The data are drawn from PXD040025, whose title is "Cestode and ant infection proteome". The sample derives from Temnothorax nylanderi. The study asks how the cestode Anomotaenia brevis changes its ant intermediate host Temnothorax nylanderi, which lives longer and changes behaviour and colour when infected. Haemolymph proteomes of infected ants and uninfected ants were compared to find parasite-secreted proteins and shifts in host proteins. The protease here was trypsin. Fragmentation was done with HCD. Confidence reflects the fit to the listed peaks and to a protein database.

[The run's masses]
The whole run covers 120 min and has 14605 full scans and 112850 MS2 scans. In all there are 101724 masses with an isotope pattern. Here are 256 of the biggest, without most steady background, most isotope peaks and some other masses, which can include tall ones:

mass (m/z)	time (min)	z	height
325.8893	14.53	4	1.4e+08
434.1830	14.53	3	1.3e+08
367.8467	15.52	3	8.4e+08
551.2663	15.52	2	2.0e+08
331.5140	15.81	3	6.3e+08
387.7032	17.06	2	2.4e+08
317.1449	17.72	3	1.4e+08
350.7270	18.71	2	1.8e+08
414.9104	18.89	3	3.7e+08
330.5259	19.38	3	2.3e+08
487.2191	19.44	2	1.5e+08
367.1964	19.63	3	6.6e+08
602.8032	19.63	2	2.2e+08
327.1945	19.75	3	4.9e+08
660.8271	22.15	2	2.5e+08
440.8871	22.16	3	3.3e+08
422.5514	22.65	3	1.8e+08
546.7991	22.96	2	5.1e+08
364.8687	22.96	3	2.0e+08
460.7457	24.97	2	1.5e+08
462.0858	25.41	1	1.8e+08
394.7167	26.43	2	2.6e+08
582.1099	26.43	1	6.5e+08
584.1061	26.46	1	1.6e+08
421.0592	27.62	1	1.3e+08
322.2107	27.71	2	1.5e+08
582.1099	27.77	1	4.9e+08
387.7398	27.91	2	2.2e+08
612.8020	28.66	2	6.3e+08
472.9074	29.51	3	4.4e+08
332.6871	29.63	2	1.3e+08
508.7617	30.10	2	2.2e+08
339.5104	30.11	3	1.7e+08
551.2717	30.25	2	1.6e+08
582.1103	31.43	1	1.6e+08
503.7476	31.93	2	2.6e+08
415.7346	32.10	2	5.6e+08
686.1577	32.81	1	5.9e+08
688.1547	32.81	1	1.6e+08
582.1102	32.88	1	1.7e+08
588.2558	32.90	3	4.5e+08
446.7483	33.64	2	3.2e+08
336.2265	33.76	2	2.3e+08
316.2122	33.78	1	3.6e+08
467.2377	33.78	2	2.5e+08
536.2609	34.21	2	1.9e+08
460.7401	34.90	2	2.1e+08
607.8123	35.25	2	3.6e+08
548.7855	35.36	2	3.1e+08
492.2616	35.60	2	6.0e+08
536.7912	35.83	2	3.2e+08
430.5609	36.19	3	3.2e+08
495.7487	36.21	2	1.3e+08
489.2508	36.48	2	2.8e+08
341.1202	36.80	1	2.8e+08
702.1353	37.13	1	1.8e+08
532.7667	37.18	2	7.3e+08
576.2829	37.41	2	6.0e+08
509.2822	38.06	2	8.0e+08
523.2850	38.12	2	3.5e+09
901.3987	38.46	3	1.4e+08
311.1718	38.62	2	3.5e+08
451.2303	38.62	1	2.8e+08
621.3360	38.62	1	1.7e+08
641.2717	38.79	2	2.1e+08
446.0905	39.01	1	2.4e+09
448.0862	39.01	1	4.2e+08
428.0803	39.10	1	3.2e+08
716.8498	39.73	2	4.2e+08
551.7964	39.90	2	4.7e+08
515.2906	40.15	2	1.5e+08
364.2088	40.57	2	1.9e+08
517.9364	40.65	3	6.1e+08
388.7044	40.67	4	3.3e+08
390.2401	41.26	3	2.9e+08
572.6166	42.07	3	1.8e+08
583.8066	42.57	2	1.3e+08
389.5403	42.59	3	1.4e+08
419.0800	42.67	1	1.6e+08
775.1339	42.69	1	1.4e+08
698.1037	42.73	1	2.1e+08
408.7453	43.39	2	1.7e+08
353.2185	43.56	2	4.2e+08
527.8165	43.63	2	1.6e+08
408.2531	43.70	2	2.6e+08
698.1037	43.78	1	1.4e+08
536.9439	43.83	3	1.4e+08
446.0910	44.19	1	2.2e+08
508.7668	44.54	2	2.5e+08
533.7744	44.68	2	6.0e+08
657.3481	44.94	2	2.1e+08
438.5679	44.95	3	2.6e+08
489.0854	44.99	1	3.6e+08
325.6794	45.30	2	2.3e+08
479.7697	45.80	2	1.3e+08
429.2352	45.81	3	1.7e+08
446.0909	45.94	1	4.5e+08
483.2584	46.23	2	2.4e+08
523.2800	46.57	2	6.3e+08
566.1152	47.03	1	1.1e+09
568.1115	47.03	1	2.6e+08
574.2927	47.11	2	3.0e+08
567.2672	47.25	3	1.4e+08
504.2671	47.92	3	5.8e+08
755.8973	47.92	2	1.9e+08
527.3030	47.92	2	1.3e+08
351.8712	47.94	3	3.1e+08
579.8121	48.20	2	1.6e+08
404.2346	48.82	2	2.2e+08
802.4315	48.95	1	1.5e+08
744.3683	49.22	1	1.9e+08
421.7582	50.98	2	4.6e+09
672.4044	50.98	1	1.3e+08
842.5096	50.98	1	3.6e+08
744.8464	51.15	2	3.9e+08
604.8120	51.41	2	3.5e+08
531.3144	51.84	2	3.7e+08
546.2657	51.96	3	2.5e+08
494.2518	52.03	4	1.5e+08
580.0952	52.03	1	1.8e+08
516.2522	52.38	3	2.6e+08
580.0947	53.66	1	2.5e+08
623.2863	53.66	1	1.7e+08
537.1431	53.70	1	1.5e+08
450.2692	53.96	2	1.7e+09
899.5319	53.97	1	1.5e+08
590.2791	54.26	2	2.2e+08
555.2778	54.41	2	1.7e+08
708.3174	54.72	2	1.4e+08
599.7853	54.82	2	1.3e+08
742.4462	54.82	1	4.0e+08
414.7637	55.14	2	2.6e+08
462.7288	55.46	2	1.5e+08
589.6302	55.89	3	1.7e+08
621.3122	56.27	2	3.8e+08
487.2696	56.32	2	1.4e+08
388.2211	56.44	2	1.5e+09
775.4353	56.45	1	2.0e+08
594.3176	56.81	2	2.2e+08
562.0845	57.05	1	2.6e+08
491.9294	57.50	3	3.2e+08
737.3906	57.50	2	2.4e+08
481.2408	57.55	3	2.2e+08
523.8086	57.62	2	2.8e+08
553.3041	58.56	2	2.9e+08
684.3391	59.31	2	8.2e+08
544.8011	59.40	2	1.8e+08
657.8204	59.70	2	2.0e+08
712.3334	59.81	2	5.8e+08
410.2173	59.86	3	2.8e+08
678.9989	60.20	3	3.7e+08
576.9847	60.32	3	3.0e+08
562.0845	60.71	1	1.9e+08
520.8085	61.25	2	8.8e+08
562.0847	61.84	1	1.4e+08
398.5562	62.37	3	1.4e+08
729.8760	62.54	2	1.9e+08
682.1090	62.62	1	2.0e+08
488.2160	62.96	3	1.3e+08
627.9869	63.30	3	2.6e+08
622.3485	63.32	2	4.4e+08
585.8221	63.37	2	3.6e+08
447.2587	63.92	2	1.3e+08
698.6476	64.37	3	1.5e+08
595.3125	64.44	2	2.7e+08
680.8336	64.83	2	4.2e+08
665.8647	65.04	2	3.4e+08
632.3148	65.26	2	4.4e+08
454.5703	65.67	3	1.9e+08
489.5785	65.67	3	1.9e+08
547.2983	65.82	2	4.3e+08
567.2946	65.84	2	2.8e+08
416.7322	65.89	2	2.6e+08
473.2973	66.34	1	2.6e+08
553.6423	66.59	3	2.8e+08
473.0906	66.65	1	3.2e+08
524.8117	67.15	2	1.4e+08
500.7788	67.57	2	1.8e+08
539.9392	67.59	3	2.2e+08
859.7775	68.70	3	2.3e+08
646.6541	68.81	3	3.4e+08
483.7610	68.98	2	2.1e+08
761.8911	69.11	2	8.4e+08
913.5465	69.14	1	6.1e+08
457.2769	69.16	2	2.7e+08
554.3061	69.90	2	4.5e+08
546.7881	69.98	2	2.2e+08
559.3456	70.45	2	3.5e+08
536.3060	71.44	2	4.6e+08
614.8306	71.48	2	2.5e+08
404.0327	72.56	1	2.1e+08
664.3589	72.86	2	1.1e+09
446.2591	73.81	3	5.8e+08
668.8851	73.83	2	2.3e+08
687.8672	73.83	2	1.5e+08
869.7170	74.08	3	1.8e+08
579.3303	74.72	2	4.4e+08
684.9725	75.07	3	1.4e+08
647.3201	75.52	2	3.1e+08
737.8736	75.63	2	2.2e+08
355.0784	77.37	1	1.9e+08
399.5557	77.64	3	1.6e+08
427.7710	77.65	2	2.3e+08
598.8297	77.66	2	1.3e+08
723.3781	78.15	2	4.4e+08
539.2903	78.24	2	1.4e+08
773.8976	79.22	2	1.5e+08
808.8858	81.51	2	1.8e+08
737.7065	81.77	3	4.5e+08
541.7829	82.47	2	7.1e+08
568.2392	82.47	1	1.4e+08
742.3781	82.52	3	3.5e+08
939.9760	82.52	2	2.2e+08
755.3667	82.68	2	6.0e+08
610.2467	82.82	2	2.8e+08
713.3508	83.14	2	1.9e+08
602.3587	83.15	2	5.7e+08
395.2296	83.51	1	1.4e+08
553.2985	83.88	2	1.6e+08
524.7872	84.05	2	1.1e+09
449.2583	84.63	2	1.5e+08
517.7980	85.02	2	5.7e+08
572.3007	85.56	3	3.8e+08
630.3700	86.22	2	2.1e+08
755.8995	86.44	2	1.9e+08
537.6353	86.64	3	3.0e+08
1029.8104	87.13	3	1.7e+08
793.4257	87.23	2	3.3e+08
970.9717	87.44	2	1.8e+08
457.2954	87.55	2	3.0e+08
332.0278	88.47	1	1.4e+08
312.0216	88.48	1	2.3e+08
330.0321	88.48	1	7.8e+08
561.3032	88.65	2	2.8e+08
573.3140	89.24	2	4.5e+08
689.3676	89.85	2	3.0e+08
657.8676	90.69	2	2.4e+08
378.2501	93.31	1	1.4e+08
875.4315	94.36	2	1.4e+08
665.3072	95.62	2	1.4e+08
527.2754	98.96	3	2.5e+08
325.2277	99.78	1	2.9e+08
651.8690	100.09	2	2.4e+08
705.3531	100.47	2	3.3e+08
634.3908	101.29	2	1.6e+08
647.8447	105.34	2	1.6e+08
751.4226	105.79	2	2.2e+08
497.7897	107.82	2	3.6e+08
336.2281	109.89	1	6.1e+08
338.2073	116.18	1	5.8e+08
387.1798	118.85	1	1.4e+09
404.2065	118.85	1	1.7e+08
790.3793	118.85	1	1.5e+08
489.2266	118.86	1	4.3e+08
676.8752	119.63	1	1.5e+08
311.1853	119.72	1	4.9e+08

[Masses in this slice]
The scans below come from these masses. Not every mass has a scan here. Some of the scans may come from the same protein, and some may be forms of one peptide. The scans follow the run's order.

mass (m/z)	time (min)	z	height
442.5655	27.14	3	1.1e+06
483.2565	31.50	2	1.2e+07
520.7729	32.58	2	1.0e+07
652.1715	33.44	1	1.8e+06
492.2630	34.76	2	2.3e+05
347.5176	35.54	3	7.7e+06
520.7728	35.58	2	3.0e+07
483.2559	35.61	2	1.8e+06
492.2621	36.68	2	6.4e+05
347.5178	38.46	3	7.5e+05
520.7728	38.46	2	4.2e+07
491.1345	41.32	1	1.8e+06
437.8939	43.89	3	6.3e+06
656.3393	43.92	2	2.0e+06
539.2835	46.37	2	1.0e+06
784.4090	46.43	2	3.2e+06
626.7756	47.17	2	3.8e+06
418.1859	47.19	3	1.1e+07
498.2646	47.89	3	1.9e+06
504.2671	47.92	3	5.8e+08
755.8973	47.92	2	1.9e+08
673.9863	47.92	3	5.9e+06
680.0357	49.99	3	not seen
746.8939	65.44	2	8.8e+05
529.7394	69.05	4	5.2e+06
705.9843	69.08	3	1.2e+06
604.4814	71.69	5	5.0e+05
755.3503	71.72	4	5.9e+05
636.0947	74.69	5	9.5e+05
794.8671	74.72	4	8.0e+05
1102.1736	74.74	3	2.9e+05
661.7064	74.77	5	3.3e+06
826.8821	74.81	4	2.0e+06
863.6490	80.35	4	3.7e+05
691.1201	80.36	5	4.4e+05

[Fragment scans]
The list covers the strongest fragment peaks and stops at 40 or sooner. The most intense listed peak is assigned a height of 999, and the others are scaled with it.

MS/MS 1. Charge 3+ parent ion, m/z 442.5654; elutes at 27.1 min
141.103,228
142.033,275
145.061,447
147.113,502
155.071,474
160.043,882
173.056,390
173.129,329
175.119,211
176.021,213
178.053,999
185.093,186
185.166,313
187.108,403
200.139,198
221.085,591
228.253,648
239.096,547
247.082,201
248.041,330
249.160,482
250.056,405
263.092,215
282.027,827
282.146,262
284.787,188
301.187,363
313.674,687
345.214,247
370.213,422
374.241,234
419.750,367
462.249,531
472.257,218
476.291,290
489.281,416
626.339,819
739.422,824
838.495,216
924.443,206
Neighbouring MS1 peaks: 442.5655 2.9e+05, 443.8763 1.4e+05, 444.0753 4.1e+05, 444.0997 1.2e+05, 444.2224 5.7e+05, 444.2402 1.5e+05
Best hit: DGDSLVIHKE[Carbamidomethyl]R
Confidence: uncertain, 40%
Could also be: DGDSLVIHK[Carbamidomethyl]ER (outside chance, 30%); DGDSLVIH[Carbamidomethyl]KER (outside chance, 5%); none of these (outside chance, 25%)
The doubt is over which residue is modified.
Explained peaks under the best match:
145.061  a2
173.056  b2
175.119  y1
313.674  y4(2+)
370.213  y5(2+)
419.750  y6(2+)
472.257  y3-NH3
476.291  y7(2+)
489.281  y3
626.339  y4
739.422  y5
838.495  y6

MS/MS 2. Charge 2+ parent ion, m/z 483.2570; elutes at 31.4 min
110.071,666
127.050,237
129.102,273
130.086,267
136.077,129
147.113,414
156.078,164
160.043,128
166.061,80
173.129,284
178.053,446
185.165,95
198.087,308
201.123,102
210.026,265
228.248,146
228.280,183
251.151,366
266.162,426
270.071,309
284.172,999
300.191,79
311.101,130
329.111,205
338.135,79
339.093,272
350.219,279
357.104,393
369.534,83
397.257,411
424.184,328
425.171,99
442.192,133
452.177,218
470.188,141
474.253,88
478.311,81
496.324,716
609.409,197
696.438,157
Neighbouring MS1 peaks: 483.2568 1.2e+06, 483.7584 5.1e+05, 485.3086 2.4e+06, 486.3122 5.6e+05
Best hit: D[Dehydrated]GDSLVIHK
Confidence: uncertain, 45%
Could also be: DGD[Dehydrated]SLVIHK (uncertain, 45%)
The doubt is over which residue is modified.
Explained peaks under the best match:
110.071  H immonium
127.050  a2
129.102  y1-H2O
130.086  y1-NH3
147.113  y1
173.129  int. SL-CO
201.123  int. SL
251.151  int. IH
266.162  y2-H2O
270.071  b3
284.172  y2
300.191  int. SLV
329.111  a4
339.093  b4-H2O
350.219  int. VIH
357.104  b4
397.257  y3
442.192  a5
452.177  b5-H2O
470.188  b5
474.253  precursor-H2O(2+)
478.311  y4-H2O
496.324  y4
609.409  y5
696.438  y6

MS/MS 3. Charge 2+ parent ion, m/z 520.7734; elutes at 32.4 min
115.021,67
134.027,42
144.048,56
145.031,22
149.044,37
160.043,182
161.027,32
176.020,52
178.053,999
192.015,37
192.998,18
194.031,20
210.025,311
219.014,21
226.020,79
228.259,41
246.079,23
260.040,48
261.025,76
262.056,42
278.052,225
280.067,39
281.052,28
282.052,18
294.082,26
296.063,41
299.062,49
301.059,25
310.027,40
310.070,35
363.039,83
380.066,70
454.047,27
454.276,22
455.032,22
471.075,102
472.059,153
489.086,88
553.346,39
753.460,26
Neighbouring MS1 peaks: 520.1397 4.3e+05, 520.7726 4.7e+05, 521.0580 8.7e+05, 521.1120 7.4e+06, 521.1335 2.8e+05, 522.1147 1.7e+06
Best hit: DGDSLVIH[Carbamidomethyl]K
Confidence: uncertain, 40%
Could also be: none of these (uncertain, 60%)
Explained peaks:
454.276  y3
553.346  y4
753.460  y6

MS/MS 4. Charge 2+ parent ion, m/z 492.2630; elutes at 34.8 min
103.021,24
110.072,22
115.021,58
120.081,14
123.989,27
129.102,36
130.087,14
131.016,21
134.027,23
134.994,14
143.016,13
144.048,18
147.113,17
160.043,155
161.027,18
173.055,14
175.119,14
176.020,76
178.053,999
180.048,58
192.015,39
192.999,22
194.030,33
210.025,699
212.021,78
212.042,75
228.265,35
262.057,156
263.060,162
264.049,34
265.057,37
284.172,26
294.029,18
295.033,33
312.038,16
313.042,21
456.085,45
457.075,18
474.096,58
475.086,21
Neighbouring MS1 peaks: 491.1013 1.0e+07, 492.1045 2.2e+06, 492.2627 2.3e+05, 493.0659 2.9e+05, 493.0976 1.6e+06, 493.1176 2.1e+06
Best hit: DGDSLVIHK
Confidence: probable, 90%
Explained peaks:
110.072  H immonium
129.102  y1-H2O
130.087  y1-NH3
147.113  y1
173.055  b2
284.172  y2

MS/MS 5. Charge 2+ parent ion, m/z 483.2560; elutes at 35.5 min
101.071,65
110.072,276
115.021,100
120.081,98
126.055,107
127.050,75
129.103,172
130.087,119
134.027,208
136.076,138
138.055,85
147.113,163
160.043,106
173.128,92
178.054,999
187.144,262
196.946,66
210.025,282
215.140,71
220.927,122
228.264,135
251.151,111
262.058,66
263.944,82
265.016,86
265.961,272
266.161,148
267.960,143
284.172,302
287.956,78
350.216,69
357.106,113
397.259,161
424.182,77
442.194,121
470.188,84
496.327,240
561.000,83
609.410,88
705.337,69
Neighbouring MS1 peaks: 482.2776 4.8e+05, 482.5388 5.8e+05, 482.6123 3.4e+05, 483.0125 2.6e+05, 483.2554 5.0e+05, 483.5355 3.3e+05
Best hit: DGD[Dehydrated]SLVIHK
Confidence: outside chance, 30%
Could also be: D[Dehydrated]GDSLVIHK (outside chance, 30%); DGDS[Dehydrated]LVIHK (outside chance, 25%)
The doubt is over which residue is modified.
Explained peaks under the best match:
110.072  H immonium
129.103  y1-H2O
130.087  y1-NH3
147.113  y1
266.161  y2-H2O
284.172  y2
357.106  b4
397.259  y3
442.194  a5
470.188  b5
496.327  y4
609.410  y5

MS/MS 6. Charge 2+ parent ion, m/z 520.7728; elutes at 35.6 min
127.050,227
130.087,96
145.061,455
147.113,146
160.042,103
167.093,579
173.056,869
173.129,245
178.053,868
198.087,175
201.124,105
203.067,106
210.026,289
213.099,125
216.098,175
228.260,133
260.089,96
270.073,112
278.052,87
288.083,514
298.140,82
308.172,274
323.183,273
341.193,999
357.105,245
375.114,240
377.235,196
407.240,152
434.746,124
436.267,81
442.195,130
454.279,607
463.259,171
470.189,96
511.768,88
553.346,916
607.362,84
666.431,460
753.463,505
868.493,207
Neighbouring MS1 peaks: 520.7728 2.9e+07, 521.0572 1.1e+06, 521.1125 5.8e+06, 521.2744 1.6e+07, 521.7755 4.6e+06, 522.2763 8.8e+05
Against scan 4, the neutral mass is about 57.02 Da heavier. Recurring here: scan 4's b2 and y1. Shifted by that mass: scan 4's y2 to 341.193.
Best hit: DGDSLVIH[Carbamidomethyl]K
Confidence: probable, 90%
Explained peaks:
130.087  y1-NH3
145.061  a2
147.113  y1
173.056  b2
173.129  int. SL-CO
201.124  int. SL
203.067  int. DS
260.089  a3
270.073  b3-H2O
288.083  b3
308.172  int. IH[Carbamidomethyl]
323.183  y2-H2O
341.193  y2
357.105  b4-H2O
375.114  b4
377.235  y6(2+)
407.240  int. VIH[Carbamidomethyl]
434.746  y7(2+)
436.267  y3-H2O
454.279  y3
463.259  y8(2+)
470.189  b5-H2O
511.768  precursor-H2O(2+)
553.346  y4
666.431  y5
753.463  y6
868.493  y7

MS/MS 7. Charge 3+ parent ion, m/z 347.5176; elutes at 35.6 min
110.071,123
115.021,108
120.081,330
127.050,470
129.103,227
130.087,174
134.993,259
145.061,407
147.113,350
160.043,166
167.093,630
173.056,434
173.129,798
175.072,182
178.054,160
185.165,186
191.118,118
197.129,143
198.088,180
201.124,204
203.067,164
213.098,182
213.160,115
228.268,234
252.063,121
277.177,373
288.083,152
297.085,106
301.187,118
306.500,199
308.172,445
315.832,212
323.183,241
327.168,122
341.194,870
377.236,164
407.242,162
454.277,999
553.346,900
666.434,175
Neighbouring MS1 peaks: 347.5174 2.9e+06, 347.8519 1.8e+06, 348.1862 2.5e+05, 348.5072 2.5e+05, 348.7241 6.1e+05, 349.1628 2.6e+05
Same neutral mass as scan 6, in a different charge state and at about the same time. Recurring here: scan 6's b2, b3, y1, y2, y3, y4, y5 and y6(2+).
Best hit: DGDSLVIH[Carbamidomethyl]K
Confidence: probable, 90%
Explained peaks:
110.071  H immonium
129.103  y1-H2O
130.087  y1-NH3
145.061  a2
147.113  y1
173.056  b2
173.129  int. SL-CO
175.072  int. DS-CO
185.165  int. LV-CO
201.124  int. SL
203.067  int. DS
213.160  int. LV
277.177  y4(2+)
288.083  b3
308.172  int. IH[Carbamidomethyl]
323.183  y2-H2O
341.194  y2
377.236  y6(2+)
407.242  int. VIH[Carbamidomethyl]
454.277  y3
553.346  y4
666.434  y5

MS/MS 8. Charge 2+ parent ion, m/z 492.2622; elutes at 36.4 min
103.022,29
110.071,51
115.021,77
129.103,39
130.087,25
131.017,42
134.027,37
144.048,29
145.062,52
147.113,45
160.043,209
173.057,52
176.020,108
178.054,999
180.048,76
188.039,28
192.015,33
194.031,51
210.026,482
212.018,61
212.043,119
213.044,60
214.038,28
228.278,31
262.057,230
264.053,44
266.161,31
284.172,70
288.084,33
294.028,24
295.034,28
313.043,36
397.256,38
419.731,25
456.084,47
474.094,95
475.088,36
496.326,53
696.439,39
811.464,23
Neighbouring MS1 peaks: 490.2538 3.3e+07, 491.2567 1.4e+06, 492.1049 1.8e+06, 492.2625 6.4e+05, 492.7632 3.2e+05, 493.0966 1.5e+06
The same precursor as scan 4, but 2 min later. The peaks in common include scan 4's b2, y1 and y2.
Best hit: DGDSLVIHK
Confidence: probable, 90%
Explained peaks:
110.071  H immonium
129.103  y1-H2O
130.087  y1-NH3
145.062  a2
147.113  y1
173.057  b2
266.161  y2-H2O
284.172  y2
288.084  b3
397.256  y3
496.326  y4
696.439  y6
811.464  y7

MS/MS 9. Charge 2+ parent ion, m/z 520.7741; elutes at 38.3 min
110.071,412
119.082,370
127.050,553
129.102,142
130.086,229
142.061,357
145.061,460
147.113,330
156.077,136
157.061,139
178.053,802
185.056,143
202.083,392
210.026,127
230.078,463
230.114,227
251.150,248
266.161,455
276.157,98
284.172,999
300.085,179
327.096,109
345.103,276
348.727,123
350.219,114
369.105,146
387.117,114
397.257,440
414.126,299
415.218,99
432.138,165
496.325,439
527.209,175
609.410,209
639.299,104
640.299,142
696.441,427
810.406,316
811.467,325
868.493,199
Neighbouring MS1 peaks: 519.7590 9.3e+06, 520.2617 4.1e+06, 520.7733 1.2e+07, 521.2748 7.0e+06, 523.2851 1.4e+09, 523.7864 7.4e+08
Against scan 4, the neutral mass is about 57.02 Da heavier. The peaks in common include that scan's y1 and y2. Shifted by that mass: scan 4's b2 to 230.078.
Best hit: [Carbamidomethyl]-DGDSLVIHK
Confidence: favoured, 80%
Could also be: D[Carbamidomethyl]GDSLVIHK (outside chance, 10%)
The doubt is over which residue is modified.
Explained peaks under the best match:
110.071  H immonium
129.102  y1-H2O
130.086  y1-NH3
145.061  a1
147.113  y1
202.083  a2
230.078  b2
251.150  int. IH
266.161  y2-H2O
284.172  y2
327.096  b3-H2O
345.103  b3
348.727  y6(2+)
350.219  int. VIH
397.257  y3
414.126  b4-H2O
415.218  int. DSLV
432.138  b4
496.325  y4
527.209  b5-H2O
609.410  y5
696.441  y6
811.467  y7
868.493  y8

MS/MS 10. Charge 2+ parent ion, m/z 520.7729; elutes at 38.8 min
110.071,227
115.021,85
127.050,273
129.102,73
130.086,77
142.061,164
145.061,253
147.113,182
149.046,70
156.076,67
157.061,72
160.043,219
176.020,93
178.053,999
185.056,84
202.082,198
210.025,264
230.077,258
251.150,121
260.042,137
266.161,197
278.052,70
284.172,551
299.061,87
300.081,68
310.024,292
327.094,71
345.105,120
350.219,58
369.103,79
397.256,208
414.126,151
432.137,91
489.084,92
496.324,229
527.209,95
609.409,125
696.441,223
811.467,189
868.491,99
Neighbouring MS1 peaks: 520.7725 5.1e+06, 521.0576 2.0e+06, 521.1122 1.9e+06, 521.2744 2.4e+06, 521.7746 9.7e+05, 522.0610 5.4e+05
Relative to scan 4, this peptide measures about 57.02 Da heavier. Recurring here: scan 4's y1 and y2. Moved by the same mass: scan 4's b2 to 230.077.
Best hit: [Carbamidomethyl]-DGDSLVIHK
Confidence: probable, 85%
Could also be: none of these (outside chance, 15%)
Explained peaks:
110.071  H immonium
129.102  y1-H2O
130.086  y1-NH3
145.061  a1
147.113  y1
202.082  a2
230.077  b2
251.150  int. IH
266.161  y2-H2O
284.172  y2
327.094  b3-H2O
345.105  b3
350.219  int. VIH
397.256  y3
414.126  b4-H2O
432.137  b4
496.324  y4
527.209  b5-H2O
609.409  y5
696.441  y6
811.467  y7
868.491  y8

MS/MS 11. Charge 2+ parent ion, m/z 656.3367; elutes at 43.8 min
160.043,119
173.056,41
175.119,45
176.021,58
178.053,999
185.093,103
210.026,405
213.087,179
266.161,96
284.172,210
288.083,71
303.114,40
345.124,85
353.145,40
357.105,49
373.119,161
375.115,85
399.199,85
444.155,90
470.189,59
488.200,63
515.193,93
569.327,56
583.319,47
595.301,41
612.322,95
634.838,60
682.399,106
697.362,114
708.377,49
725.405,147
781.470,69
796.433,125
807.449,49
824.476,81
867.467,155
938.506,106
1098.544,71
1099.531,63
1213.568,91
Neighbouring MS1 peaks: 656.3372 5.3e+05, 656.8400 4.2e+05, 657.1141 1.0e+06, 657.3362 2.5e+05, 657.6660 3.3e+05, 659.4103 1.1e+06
Against scan 6, the neutral mass is about 271.13 Da heavier. Recurring here: that scan's b2, b3 and b4. Moved by the same mass: that scan's y2 to 612.322 (y4 here), y3 to 725.405 (y5 here), y4 to 824.476 (y6 here).
Best hit: DGDSLVIHK[Carbamyl]ER
Confidence: probable, 90%
Explained peaks:
173.056  b2
175.119  y1
288.083  b3
357.105  b4-H2O
375.115  b4
470.189  b5-H2O
488.200  b5
595.301  y4-NH3
612.322  y4
708.377  y5-NH3
725.405  y5
807.449  y6-NH3
824.476  y6

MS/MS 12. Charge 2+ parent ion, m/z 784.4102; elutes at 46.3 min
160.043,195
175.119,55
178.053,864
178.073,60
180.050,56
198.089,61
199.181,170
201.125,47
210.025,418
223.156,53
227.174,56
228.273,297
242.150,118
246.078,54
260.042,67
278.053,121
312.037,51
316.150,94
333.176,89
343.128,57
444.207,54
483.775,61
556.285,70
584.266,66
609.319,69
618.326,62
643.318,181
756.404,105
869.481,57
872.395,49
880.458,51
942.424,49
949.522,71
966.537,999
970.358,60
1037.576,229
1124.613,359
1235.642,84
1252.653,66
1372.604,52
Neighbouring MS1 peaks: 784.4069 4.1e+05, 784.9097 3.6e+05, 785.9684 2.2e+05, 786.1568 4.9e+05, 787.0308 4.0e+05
Best hit: SDIQSAPLLSSH[Carbamidomethyl]QK
Confidence: favoured, 70%
Could also be: none of these (outside chance, 30%)
Explained peaks:
199.181  int. LL-CO
201.125  int. LS
227.174  int. LL
242.150  int. IQ
316.150  b3
444.207  b4
483.775  y8(2+)
556.285  y4
584.266  b6-H2O
618.326  y11-NH3(2+)
643.318  y5
756.404  y6
869.481  y7
949.522  y8-NH3
966.537  y8
1037.576  y9
1124.613  y10
1235.642  y11-NH3
1252.653  y11

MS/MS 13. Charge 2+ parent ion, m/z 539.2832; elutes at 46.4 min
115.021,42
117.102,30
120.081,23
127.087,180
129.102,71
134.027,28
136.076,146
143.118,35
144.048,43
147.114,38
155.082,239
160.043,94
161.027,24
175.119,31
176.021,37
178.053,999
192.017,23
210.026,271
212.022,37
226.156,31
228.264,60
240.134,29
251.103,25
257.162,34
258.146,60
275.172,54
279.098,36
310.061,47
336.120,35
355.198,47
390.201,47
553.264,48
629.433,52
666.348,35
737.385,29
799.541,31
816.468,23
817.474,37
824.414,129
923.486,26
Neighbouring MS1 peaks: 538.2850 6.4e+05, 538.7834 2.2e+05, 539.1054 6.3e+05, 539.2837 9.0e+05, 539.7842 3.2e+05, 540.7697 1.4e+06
Best hit: GPVSAIYDQK
Confidence: secure, 99%
Explained peaks:
127.087  a2
129.102  y1-H2O
136.076  Y immonium
147.114  y1
155.082  b2
226.156  a3
257.162  y2-H2O
258.146  y2-NH3
275.172  y2
355.198  int. PVSA
390.201  y3
553.264  y4
666.348  y5
737.385  y6
824.414  y7
923.486  y8

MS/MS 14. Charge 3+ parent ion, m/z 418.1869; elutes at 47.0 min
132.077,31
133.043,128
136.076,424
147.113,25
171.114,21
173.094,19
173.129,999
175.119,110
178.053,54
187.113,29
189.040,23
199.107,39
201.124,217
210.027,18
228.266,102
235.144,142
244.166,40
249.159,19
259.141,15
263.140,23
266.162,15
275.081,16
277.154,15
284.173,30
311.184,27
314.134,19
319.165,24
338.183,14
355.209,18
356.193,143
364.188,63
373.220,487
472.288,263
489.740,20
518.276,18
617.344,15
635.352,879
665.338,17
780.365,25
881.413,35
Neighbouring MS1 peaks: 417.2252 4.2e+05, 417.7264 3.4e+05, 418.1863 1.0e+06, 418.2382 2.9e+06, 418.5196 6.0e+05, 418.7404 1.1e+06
Best hit: GGC[Carbamidomethyl]PTDFSFHK
Confidence: probable, 90%
Explained peaks:
133.043  C(cam) immonium
147.113  y1
266.162  y2-H2O
275.081  b3
284.173  y2
489.740  y8(2+)
518.276  y4
665.338  y5
780.365  y6
881.413  y7

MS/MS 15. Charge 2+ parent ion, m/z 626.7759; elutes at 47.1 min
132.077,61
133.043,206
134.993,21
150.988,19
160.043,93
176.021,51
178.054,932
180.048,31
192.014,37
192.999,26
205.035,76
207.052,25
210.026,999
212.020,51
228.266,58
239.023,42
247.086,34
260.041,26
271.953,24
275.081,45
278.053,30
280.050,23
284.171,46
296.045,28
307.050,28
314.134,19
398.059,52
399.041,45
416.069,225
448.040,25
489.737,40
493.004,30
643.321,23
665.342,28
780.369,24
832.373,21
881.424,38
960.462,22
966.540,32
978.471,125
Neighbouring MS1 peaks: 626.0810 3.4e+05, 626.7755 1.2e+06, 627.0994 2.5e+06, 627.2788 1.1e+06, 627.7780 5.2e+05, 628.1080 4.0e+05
The same neutral mass as scan 14, in a different charge state and at about the same time. Shared peaks include that scan's b3, y2, y5, y6, y7 and y8(2+).
Best hit: GGC[Carbamidomethyl]PTDFSFHK
Confidence: probable, 90%
Explained peaks:
133.043  C(cam) immonium
247.086  a3
275.081  b3
284.171  y2
489.737  y8(2+)
665.342  y5
780.369  y6
881.424  y7
960.462  y8-H2O
978.471  y8

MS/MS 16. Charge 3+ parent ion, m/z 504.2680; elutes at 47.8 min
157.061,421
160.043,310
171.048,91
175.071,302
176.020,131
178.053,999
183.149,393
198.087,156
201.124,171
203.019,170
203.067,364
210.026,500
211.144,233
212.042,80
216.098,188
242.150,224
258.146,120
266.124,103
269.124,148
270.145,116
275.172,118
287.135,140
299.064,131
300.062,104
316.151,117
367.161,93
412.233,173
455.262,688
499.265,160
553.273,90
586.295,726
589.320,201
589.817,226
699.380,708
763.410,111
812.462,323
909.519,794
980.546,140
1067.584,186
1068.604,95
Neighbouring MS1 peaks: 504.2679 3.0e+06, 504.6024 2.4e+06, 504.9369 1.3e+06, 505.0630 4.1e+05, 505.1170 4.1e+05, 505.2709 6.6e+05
Best hit: SDIQSAPLLSSHQK
Confidence: secure, 99%
Explained peaks:
175.071  a2
183.149  int. PL-CO
198.087  int. QS-H2O
201.124  int. LS
203.067  b2
211.144  int. PL
216.098  int. QS
242.150  int. IQ
258.146  y2-NH3
266.124  int. HQ
269.124  int. QSA-H2O
275.172  y2
287.135  int. QSA
316.151  b3
412.233  y3
455.262  y8(2+)
499.265  y4
586.295  y5
589.320  y11-H2O(2+)
589.817  y11-NH3(2+)
699.380  y6
812.462  y7
909.519  y8
980.546  y9
1067.584  y10

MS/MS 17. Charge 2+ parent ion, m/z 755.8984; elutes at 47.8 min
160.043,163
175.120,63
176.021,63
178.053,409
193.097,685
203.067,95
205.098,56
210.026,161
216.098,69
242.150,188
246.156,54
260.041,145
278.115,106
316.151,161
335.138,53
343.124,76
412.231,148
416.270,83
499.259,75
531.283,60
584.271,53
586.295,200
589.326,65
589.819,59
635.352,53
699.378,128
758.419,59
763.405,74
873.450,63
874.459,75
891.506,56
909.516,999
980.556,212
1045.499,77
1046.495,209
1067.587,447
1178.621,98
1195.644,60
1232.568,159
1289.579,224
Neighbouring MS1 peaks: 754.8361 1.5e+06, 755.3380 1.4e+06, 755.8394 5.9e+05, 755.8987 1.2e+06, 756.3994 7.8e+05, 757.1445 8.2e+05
Same neutral mass as scan 16, in a different charge state and at about the same time. Shared peaks include scan 16's b3, y3, y4, y5, y6, y8, y9 and y10.
Best hit: SDIQSAPLLSSHQK
Confidence: secure, 99%
Explained peaks:
203.067  b2
216.098  int. QS
242.150  int. IQ
316.151  b3
412.231  y3
499.259  y4
584.271  b6-H2O
586.295  y5
589.326  y11-H2O(2+)
635.352  int. PLLSSH
699.378  y6
891.506  y8-H2O
909.516  y8
980.556  y9
1067.587  y10
1178.621  y11-NH3
1195.644  y11

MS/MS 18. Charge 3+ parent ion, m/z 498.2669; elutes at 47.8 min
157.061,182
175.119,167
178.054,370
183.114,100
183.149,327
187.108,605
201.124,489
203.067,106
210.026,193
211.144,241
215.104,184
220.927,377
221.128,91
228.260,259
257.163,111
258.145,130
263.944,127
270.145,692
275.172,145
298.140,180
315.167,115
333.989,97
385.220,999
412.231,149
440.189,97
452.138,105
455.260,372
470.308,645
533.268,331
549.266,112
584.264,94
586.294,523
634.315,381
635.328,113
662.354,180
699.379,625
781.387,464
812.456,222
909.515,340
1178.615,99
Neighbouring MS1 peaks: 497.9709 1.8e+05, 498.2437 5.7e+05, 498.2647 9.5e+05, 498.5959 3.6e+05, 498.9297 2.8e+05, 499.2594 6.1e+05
Best hit: SD[Dehydrated]IQSAPLLSSHQK
Confidence: outside chance, 30%
Could also be: S[Dehydrated]DIQSAPLLSSHQK (outside chance, 30%); SDIQS[Dehydrated]APLLSSHQK (outside chance, 25%); none of these (outside chance, 15%)
The doubt is over which residue is modified.
Explained peaks under the best match:
157.061  a2
257.163  y2-H2O
258.145  y2-NH3
270.145  a3
275.172  y2
298.140  b3
412.231  y3
440.189  int. SSHQ
455.260  y8(2+)
584.264  b6
586.294  y5
699.379  y6
812.456  y7
909.515  y8
1178.615  y11-NH3

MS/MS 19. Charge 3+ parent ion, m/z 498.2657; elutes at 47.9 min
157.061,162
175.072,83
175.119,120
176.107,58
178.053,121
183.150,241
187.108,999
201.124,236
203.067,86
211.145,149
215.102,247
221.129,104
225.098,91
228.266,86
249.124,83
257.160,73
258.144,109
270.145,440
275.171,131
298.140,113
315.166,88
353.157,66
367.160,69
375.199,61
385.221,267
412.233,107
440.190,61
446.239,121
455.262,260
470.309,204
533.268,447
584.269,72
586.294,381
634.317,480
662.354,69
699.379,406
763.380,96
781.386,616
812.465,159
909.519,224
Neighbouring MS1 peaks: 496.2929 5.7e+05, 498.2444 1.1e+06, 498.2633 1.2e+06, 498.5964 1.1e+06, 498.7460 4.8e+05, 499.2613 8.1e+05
Relative to scan 16, the neutral mass is about 18.01 Da lighter. Shared peaks include that scan's b2, y2, y3, y5, y6, y7, y8 and y8(2+).
Best hit: SDIQS[Dehydrated]APLLSSHQK
Confidence: uncertain, 55%
Could also be: SD[Dehydrated]IQSAPLLSSHQK (outside chance, 15%); S[Dehydrated]DIQSAPLLSSHQK (outside chance, 15%); none of these (outside chance, 15%)
The doubt is over which residue is modified.
Explained peaks under the best match:
175.072  a2
203.067  b2
257.160  y2-H2O
258.144  y2-NH3
275.171  y2
298.140  b3-H2O
353.157  int. SHQ
412.233  y3
440.190  int. SSHQ
455.262  y8(2+)
584.269  b6
586.294  y5
699.379  y6
812.465  y7
909.519  y8

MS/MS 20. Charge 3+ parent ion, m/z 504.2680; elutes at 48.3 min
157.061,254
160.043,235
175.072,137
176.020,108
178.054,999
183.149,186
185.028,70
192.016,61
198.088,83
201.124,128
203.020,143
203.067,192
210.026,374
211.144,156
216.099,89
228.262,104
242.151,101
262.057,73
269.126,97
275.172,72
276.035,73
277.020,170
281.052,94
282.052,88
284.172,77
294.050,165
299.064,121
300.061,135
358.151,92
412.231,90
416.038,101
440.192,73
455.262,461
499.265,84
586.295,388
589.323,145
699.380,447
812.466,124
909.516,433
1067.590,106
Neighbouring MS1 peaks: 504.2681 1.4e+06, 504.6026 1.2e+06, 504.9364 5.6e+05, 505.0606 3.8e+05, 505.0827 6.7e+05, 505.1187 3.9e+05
The same precursor as scan 16. Recurring here: that scan's y3, y4, y5, y6, y7, y8, y8(2+) and y10.
Best hit: SDIQSAPLLSSHQK
Confidence: secure, 99%
Explained peaks:
175.072  a2
203.067  b2
275.172  y2
412.231  y3
440.192  int. SSHQ
455.262  y8(2+)
499.265  y4
586.295  y5
589.323  y11-H2O(2+)
699.380  y6
812.466  y7
909.516  y8
1067.590  y10

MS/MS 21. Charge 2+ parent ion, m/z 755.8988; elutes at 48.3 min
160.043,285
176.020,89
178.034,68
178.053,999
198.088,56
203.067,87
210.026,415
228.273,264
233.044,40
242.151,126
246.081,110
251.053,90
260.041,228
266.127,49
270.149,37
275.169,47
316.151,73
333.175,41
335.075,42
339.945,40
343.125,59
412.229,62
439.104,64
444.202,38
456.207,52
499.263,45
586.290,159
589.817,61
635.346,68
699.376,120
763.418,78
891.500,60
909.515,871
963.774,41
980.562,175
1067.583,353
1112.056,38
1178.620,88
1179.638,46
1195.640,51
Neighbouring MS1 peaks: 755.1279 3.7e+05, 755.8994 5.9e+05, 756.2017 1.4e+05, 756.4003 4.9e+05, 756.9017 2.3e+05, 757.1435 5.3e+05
Same precursor as scan 17. The peaks in common include that scan's y3, y4, y5, y6, y8, y9, y10 and y11.
Best hit: SDIQSAPLLSSHQK
Confidence: secure, 99%
Explained peaks:
203.067  b2
242.151  int. IQ
266.127  int. HQ
275.169  y2
316.151  b3
412.229  y3
444.202  b4
499.263  y4
586.290  y5
589.817  y11-NH3(2+)
635.346  int. PLLSSH
699.376  y6
891.500  y8-H2O
909.515  y8
980.562  y9
1067.583  y10
1178.620  y11-NH3
1195.640  y11

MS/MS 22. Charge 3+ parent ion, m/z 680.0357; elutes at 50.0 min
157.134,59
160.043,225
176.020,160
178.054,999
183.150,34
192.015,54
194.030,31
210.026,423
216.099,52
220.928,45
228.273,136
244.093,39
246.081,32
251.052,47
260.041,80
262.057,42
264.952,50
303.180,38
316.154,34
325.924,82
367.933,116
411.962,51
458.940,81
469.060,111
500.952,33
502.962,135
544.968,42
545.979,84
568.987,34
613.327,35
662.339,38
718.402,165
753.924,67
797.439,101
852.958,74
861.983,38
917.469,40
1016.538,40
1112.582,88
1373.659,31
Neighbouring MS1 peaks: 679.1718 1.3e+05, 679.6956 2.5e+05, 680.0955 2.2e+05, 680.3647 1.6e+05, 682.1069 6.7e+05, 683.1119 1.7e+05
Best hit: SDIQSAPLLSSHQKIEQR as its M+1 isotope
Confidence: probable, 90%
Explained peaks:
303.180  y2
316.154  b3
613.327  y10(2+)
718.402  y12(2+)
753.924  y13(2+)
797.439  y14(2+)
852.958  y15-NH3(2+)
1112.582  y9

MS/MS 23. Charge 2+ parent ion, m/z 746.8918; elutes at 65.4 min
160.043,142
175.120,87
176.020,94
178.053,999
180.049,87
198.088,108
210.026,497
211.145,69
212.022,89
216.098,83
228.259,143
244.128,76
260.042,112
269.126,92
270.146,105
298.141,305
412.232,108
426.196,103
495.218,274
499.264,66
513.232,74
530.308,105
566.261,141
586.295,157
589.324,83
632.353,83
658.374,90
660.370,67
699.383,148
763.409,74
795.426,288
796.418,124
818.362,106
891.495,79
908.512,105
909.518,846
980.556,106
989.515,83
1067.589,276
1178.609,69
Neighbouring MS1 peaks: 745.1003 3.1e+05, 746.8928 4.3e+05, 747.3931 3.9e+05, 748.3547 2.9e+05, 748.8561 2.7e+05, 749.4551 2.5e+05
Best hit: SD[Dehydrated]IQSAPLLSSHQK
Confidence: uncertain, 45%
Could also be: S[Dehydrated]DIQSAPLLSSHQK (uncertain, 40%)
The doubt is over which residue is modified.
Explained peaks under the best match:
198.088  int. QS-H2O
211.145  int. PL
216.098  int. QS
270.146  a3
298.141  b3
412.232  y3
426.196  b4
495.218  b5-H2O
499.264  y4
513.232  b5
566.261  b6-H2O
586.295  y5
589.324  y11-H2O(2+)
699.383  y6
909.518  y8
980.556  y9
1067.589  y10

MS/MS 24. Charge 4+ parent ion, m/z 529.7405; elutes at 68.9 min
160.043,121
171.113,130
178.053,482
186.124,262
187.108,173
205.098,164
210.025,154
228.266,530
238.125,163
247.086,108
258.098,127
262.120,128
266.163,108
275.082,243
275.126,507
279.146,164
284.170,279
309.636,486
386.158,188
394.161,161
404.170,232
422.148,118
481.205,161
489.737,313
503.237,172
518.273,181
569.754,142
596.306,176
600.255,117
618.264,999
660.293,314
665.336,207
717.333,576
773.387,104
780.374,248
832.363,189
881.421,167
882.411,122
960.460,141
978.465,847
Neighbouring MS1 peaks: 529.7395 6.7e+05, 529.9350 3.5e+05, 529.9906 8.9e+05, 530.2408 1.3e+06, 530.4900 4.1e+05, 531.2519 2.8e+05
Compared with scan 14, the neutral mass is about 863.39 Da heavier. Recurring here: scan 14's y2, y4, y5, y6, y7 and y8(2+).
Best hit: HHEVDVFGGC[Carbamidomethyl]PTDFSFHK
Confidence: secure, 99%
Explained peaks:
205.098  int. FG
262.120  int. FGG
266.163  y2-H2O
275.082  int. GGC[Carbamidomethyl]
275.126  b2
284.170  y2
309.636  b5(2+)
386.158  b3-H2O
404.170  b3
422.148  int. FGGC[Carbamidomethyl]
481.205  int. HEVD
489.737  y8(2+)
503.237  b4
518.273  y4
569.754  y9(2+)
600.255  b5-H2O
618.264  b5
660.293  y17(3+)
665.336  y5
717.333  b6
780.374  y6
881.421  y7
960.460  y8-H2O
978.465  y8

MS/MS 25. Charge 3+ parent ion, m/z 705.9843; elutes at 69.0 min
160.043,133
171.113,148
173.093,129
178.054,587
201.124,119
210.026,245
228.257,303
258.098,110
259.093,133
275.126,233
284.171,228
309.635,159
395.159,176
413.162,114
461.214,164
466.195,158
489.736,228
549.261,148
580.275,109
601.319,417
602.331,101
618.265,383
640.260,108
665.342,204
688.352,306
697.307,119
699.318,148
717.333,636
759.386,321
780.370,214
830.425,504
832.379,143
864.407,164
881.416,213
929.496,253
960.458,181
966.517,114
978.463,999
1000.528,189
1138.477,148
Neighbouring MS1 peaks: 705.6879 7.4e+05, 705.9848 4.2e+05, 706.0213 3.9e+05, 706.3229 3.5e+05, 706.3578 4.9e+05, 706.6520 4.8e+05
The same neutral mass as scan 24, at another charge and at about the same time. Shared peaks include scan 24's b5(2+), b6, y2, y5, y6, y7, y8 and y8(2+).
Best hit: HHEVDVFGGC[Carbamidomethyl]PTDFSFHK
Confidence: secure, 99%
Explained peaks:
275.126  b2
284.171  y2
309.635  b5(2+)
461.214  b8(2+)
489.736  y8(2+)
618.265  b5
665.342  y5
699.318  b6-H2O
717.333  b6
780.370  y6
864.407  b7
881.416  y7
960.458  y8-H2O
978.463  y8
1138.477  b10

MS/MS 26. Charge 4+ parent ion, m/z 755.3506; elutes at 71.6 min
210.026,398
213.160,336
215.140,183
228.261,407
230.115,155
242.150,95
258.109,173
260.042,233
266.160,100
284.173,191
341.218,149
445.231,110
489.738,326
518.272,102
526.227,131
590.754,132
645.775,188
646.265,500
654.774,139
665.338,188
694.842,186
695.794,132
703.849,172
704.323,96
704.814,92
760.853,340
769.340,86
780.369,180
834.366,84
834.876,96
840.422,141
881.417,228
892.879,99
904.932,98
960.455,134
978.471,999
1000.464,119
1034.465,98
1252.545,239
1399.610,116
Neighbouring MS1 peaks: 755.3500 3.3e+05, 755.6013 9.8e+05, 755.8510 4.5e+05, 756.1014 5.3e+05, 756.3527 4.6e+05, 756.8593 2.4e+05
Against scan 24, this peptide measures about 902.44 Da heavier. Recurring here: that scan's y2, y4, y5, y6, y7, y8 and y8(2+). Moved by the same mass, divided by the ion's charge: that scan's b5(2+) to 760.853 (b14(2+) here).
Best hit: VIQESGSTTHHEVDVFGGC[Carbamidomethyl]PTDFSFHK
Confidence: probable, 90%
Explained peaks:
213.160  b2
230.115  int. QE-CO
242.150  int. IQ
258.109  int. QE
266.160  y2-H2O
284.173  y2
341.218  b3
489.738  y8(2+)
518.272  y4
665.338  y5
760.853  b14(2+)
780.369  y6
834.366  b23(3+)
881.417  y7
960.455  y8-H2O
978.471  y8
1252.545  y11
1399.610  y12

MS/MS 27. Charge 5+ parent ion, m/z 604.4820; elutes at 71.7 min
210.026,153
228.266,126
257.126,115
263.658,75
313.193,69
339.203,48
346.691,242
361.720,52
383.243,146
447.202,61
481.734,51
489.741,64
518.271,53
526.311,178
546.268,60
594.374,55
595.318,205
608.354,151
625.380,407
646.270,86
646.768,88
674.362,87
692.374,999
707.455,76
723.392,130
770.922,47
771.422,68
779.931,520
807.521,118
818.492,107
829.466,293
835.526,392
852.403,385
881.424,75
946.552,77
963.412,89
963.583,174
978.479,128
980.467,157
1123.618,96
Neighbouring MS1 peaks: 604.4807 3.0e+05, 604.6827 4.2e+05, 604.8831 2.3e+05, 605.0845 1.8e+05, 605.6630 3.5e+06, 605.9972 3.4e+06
The same neutral mass as scan 26, at another charge and at about the same time. The peaks in common include scan 26's y4, y7, y8 and y8(2+).
Best hit: VIQESGSTTHHEVDVFGGC[Carbamidomethyl]PTDFSFHK
Confidence: uncertain, 60%
Could also be: none of these (uncertain, 40%)
Explained peaks:
489.741  y8(2+)
518.271  y4
881.424  y7
978.479  y8

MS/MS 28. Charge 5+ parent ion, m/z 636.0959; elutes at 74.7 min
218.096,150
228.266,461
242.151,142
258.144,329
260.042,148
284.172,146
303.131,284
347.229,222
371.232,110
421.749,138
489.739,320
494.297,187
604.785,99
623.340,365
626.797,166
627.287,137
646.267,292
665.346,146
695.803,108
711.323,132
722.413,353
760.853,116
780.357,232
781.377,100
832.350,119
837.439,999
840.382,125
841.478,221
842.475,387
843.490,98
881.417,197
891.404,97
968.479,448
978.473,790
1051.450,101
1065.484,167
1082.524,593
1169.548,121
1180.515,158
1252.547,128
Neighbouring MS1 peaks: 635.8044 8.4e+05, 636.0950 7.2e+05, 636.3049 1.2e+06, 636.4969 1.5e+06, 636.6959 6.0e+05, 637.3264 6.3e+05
Against scan 26, this peptide measures about 158.07 Da heavier. Shared peaks include that scan's y2, y5, y6, y7, y8, y8(2+) and y11. Moved by the same mass: scan 26's b2 to 371.232 (b4 here).
Best hit: SAVIQESGSTTHHEVDVFGGC[Carbamidomethyl]PTDFSFHK
Confidence: probable, 90%
Explained peaks:
258.144  b3
284.172  y2
371.232  b4
489.739  y8(2+)
665.346  y5
780.357  y6
881.417  y7
978.473  y8
1252.547  y11

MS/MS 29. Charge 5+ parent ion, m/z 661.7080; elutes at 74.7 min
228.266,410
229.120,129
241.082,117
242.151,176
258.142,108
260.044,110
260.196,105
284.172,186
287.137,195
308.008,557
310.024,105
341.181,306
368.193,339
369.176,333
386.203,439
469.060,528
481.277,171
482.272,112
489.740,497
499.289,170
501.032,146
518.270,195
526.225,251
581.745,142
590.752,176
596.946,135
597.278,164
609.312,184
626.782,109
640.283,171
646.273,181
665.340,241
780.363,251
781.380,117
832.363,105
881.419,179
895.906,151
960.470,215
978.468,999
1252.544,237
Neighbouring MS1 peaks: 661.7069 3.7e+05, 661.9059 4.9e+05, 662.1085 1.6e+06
Compared with scan 28, the neutral mass is about 128.06 Da heavier. Shared peaks include that scan's y2, y5, y6, y7, y8, y8(2+) and y11. Moved by the same mass: scan 28's b3 to 386.203 (b4 here), b4 to 499.289 (b5 here).
Best hit: QSAVIQESGSTTHHEVDVFGGC[Carbamidomethyl]PTDFSFHK
Confidence: probable, 90%
Explained peaks:
229.120  int. EV
242.151  int. IQ
284.172  y2
287.137  b3
368.193  b4-H2O
369.176  b4-NH3
386.203  b4
481.277  b5-H2O
489.740  y8(2+)
499.289  b5
518.270  y4
626.782  y11(2+)
665.340  y5
780.363  y6
881.419  y7
960.470  y8-H2O
978.468  y8
1252.544  y11

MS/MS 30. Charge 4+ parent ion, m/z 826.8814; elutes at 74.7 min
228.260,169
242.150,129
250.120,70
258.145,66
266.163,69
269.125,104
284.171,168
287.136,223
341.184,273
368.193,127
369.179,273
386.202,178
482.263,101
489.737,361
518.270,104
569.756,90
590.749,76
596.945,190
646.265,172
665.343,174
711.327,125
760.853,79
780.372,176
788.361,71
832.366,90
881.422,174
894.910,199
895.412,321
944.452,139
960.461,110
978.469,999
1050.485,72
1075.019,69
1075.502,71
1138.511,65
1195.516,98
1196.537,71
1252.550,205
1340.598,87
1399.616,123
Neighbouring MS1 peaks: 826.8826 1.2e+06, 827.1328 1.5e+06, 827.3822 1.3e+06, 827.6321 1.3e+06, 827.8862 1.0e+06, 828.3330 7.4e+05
Same neutral mass as scan 29, in a different charge state and at about the same time. Recurring here: scan 29's y2, y4, y5, y6, y7, y8, y8(2+) and y11.
Best hit: QSAVIQESGSTTHHEVDVFGGC[Carbamidomethyl]PTDFSFHK
Confidence: probable, 90%
Explained peaks:
242.150  int. IQ
258.145  int. SAV
266.163  y2-H2O
269.125  b3-H2O
284.171  y2
287.136  b3
368.193  b4-H2O
369.179  b4-NH3
386.202  b4
482.263  b5-NH3
489.737  y8(2+)
518.270  y4
569.756  y9(2+)
665.343  y5
780.372  y6
788.361  b15-NH3(2+)
881.422  y7
894.910  b17-H2O(2+)
895.412  b17-NH3(2+)
944.452  b18-H2O(2+)
960.461  y8-H2O
978.469  y8
1075.019  b21-H2O(2+)
1075.502  b21-NH3(2+)
1138.511  y9
1195.516  y10
1252.550  y11
1399.616  y12

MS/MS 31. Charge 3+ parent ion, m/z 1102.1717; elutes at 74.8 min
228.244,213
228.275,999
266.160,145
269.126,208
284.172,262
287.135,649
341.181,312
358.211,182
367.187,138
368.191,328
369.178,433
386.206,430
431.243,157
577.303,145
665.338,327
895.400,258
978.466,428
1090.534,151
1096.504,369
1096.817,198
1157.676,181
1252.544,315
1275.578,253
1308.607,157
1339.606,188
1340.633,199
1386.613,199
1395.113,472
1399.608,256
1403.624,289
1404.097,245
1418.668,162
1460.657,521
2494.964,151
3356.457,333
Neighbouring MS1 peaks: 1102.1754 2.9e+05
Same neutral mass as scan 30, in a different charge state and at about the same time. The peaks in common include scan 30's b3, b4, y2, y5, y8, y11 and y12.
Best hit: QSAVIQESGSTTHHEVDVFGGC[Carbamidomethyl]PTDFSFHK
Confidence: probable, 90%
Explained peaks:
266.160  y2-H2O
269.126  b3-H2O
284.172  y2
287.135  b3
358.211  a4
368.191  b4-H2O
369.178  b4-NH3
386.206  b4
431.243  y3
665.338  y5
895.400  b17-NH3(2+)
978.466  y8
1096.504  precursor-NH3(3+)
1252.544  y11
1308.607  b13-H2O
1339.606  y24(2+)
1395.113  y25-NH3(2+)
1399.608  y12
1403.624  y25(2+)

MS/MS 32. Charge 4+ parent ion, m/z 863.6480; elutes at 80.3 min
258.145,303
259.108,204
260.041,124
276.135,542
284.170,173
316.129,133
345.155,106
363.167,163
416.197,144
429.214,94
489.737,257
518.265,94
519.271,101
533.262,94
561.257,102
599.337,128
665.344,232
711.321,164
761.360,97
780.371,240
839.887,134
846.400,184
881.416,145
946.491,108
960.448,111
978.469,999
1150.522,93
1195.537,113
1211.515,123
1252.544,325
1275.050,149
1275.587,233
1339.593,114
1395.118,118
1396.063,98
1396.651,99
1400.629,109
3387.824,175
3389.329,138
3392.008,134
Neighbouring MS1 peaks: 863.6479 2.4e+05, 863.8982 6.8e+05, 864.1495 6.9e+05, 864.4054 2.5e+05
Compared with scan 29, the neutral mass is about 147.06 Da heavier. The peaks in common include that scan's y2, y4, y5, y6, y7, y8, y8(2+) and y11. Moved by the same mass: scan 29's b4 to 533.262 (b5 here).
Best hit: FQSAVIQESGSTTHHEVDVFGGC[Carbamidomethyl]PTDFSFHK
Confidence: probable, 90%
Explained peaks:
258.145  int. SAV
259.108  b2-NH3
276.135  b2
284.170  y2
345.155  b3-H2O
363.167  b3
416.197  b4-H2O
489.737  y8(2+)
518.265  y4
533.262  b5
665.344  y5
780.371  y6
881.416  y7
960.448  y8-H2O
978.469  y8
1150.522  y20-H2O(2+)
1195.537  y10
1252.544  y11
1275.050  y23(2+)
1339.593  y24(2+)
1395.118  y25-NH3(2+)

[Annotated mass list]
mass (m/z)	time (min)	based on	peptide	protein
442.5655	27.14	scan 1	DGDSLVIHKE[Carbamidomethyl]R (only a guess)	Apolipophorins (A0A4S2KSG0), if the peptide is right
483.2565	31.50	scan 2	D[Dehydrated]GDSLVIHK (site uncertain)	Apolipophorins (A0A4S2KSG0)
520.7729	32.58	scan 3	DGDSLVIH[Carbamidomethyl]K (only a guess)	Apolipophorins (A0A4S2KSG0), if the peptide is right
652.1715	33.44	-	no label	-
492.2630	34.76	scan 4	DGDSLVIHK	Apolipophorins (A0A4S2KSG0)
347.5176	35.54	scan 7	DGDSLVIH[Carbamidomethyl]K	Apolipophorins (A0A4S2KSG0)
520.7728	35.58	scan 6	DGDSLVIH[Carbamidomethyl]K	Apolipophorins (A0A4S2KSG0)
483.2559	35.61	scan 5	DGD[Dehydrated]SLVIHK (site uncertain)	Apolipophorins (A0A4S2KSG0)
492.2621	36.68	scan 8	DGDSLVIHK	Apolipophorins (A0A4S2KSG0)
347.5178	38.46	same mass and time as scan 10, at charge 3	[Carbamidomethyl]-DGDSLVIHK	Apolipophorins (A0A4S2KSG0)
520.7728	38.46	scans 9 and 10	[Carbamidomethyl]-DGDSLVIHK	Apolipophorins (A0A4S2KSG0)
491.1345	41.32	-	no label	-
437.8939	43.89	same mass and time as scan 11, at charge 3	DGDSLVIHK[Carbamyl]ER	Apolipophorins (A0A4S2KSG0)
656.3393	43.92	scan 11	DGDSLVIHK[Carbamyl]ER	Apolipophorins (A0A4S2KSG0)
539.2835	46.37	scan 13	GPVSAIYDQK	Apolipophorins (A0A4S2KSG0)
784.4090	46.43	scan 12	SDIQSAPLLSSH[Carbamidomethyl]QK (uncertain)	Apolipophorins (A0A4S2KSG0), if the peptide is right
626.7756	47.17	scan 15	GGC[Carbamidomethyl]PTDFSFHK	Apolipophorins (A0A4S2KSG0)
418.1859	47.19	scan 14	GGC[Carbamidomethyl]PTDFSFHK	Apolipophorins (A0A4S2KSG0)
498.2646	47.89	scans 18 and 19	SDIQS[Dehydrated]APLLSSHQK (site uncertain)	Apolipophorins (A0A4S2KSG0)
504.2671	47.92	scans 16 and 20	SDIQSAPLLSSHQK	Apolipophorins (A0A4S2KSG0)
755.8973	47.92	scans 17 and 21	SDIQSAPLLSSHQK	Apolipophorins (A0A4S2KSG0)
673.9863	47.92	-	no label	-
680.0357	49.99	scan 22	SDIQSAPLLSSHQKIEQR as its M+1 isotope	Apolipophorins (A0A4S2KSG0)
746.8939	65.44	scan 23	SD[Dehydrated]IQSAPLLSSHQK (site uncertain)	Apolipophorins (A0A4S2KSG0)
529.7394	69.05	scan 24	HHEVDVFGGC[Carbamidomethyl]PTDFSFHK	Apolipophorins (A0A4S2KSG0)
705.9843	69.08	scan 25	HHEVDVFGGC[Carbamidomethyl]PTDFSFHK	Apolipophorins (A0A4S2KSG0)
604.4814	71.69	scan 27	VIQESGSTTHHEVDVFGGC[Carbamidomethyl]PTDFSFHK (uncertain)	Apolipophorins (A0A4S2KSG0), if the peptide is right
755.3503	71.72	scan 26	VIQESGSTTHHEVDVFGGC[Carbamidomethyl]PTDFSFHK	Apolipophorins (A0A4S2KSG0)
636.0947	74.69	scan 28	SAVIQESGSTTHHEVDVFGGC[Carbamidomethyl]PTDFSFHK	Apolipophorins (A0A4S2KSG0)
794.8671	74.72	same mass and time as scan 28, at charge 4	SAVIQESGSTTHHEVDVFGGC[Carbamidomethyl]PTDFSFHK	Apolipophorins (A0A4S2KSG0)
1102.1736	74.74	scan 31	QSAVIQESGSTTHHEVDVFGGC[Carbamidomethyl]PTDFSFHK	Apolipophorins (A0A4S2KSG0)
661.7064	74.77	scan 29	QSAVIQESGSTTHHEVDVFGGC[Carbamidomethyl]PTDFSFHK	Apolipophorins (A0A4S2KSG0)
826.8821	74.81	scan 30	QSAVIQESGSTTHHEVDVFGGC[Carbamidomethyl]PTDFSFHK	Apolipophorins (A0A4S2KSG0)
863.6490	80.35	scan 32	FQSAVIQESGSTTHHEVDVFGGC[Carbamidomethyl]PTDFSFHK	Apolipophorins (A0A4S2KSG0)
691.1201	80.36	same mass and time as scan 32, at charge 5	FQSAVIQESGSTTHHEVDVFGGC[Carbamidomethyl]PTDFSFHK	Apolipophorins (A0A4S2KSG0)

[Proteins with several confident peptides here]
- Scans 2, 4, 5, 6, 7, 8, 9, 10, 11, 13, 14, 15, 16, 17, 18, 19, 20, 21, 22, 23, 24, 25, 26, 28, 29, 30, 31 and 32: 11 peptides of Apolipophorins (DBV15_00558, A0A4S2KSG0, Temnothorax longispinosus). These scans cover residues 194-235 and 249-276 of its 3437 residues. Scans 1, 3, 12 and 27 may belong here too.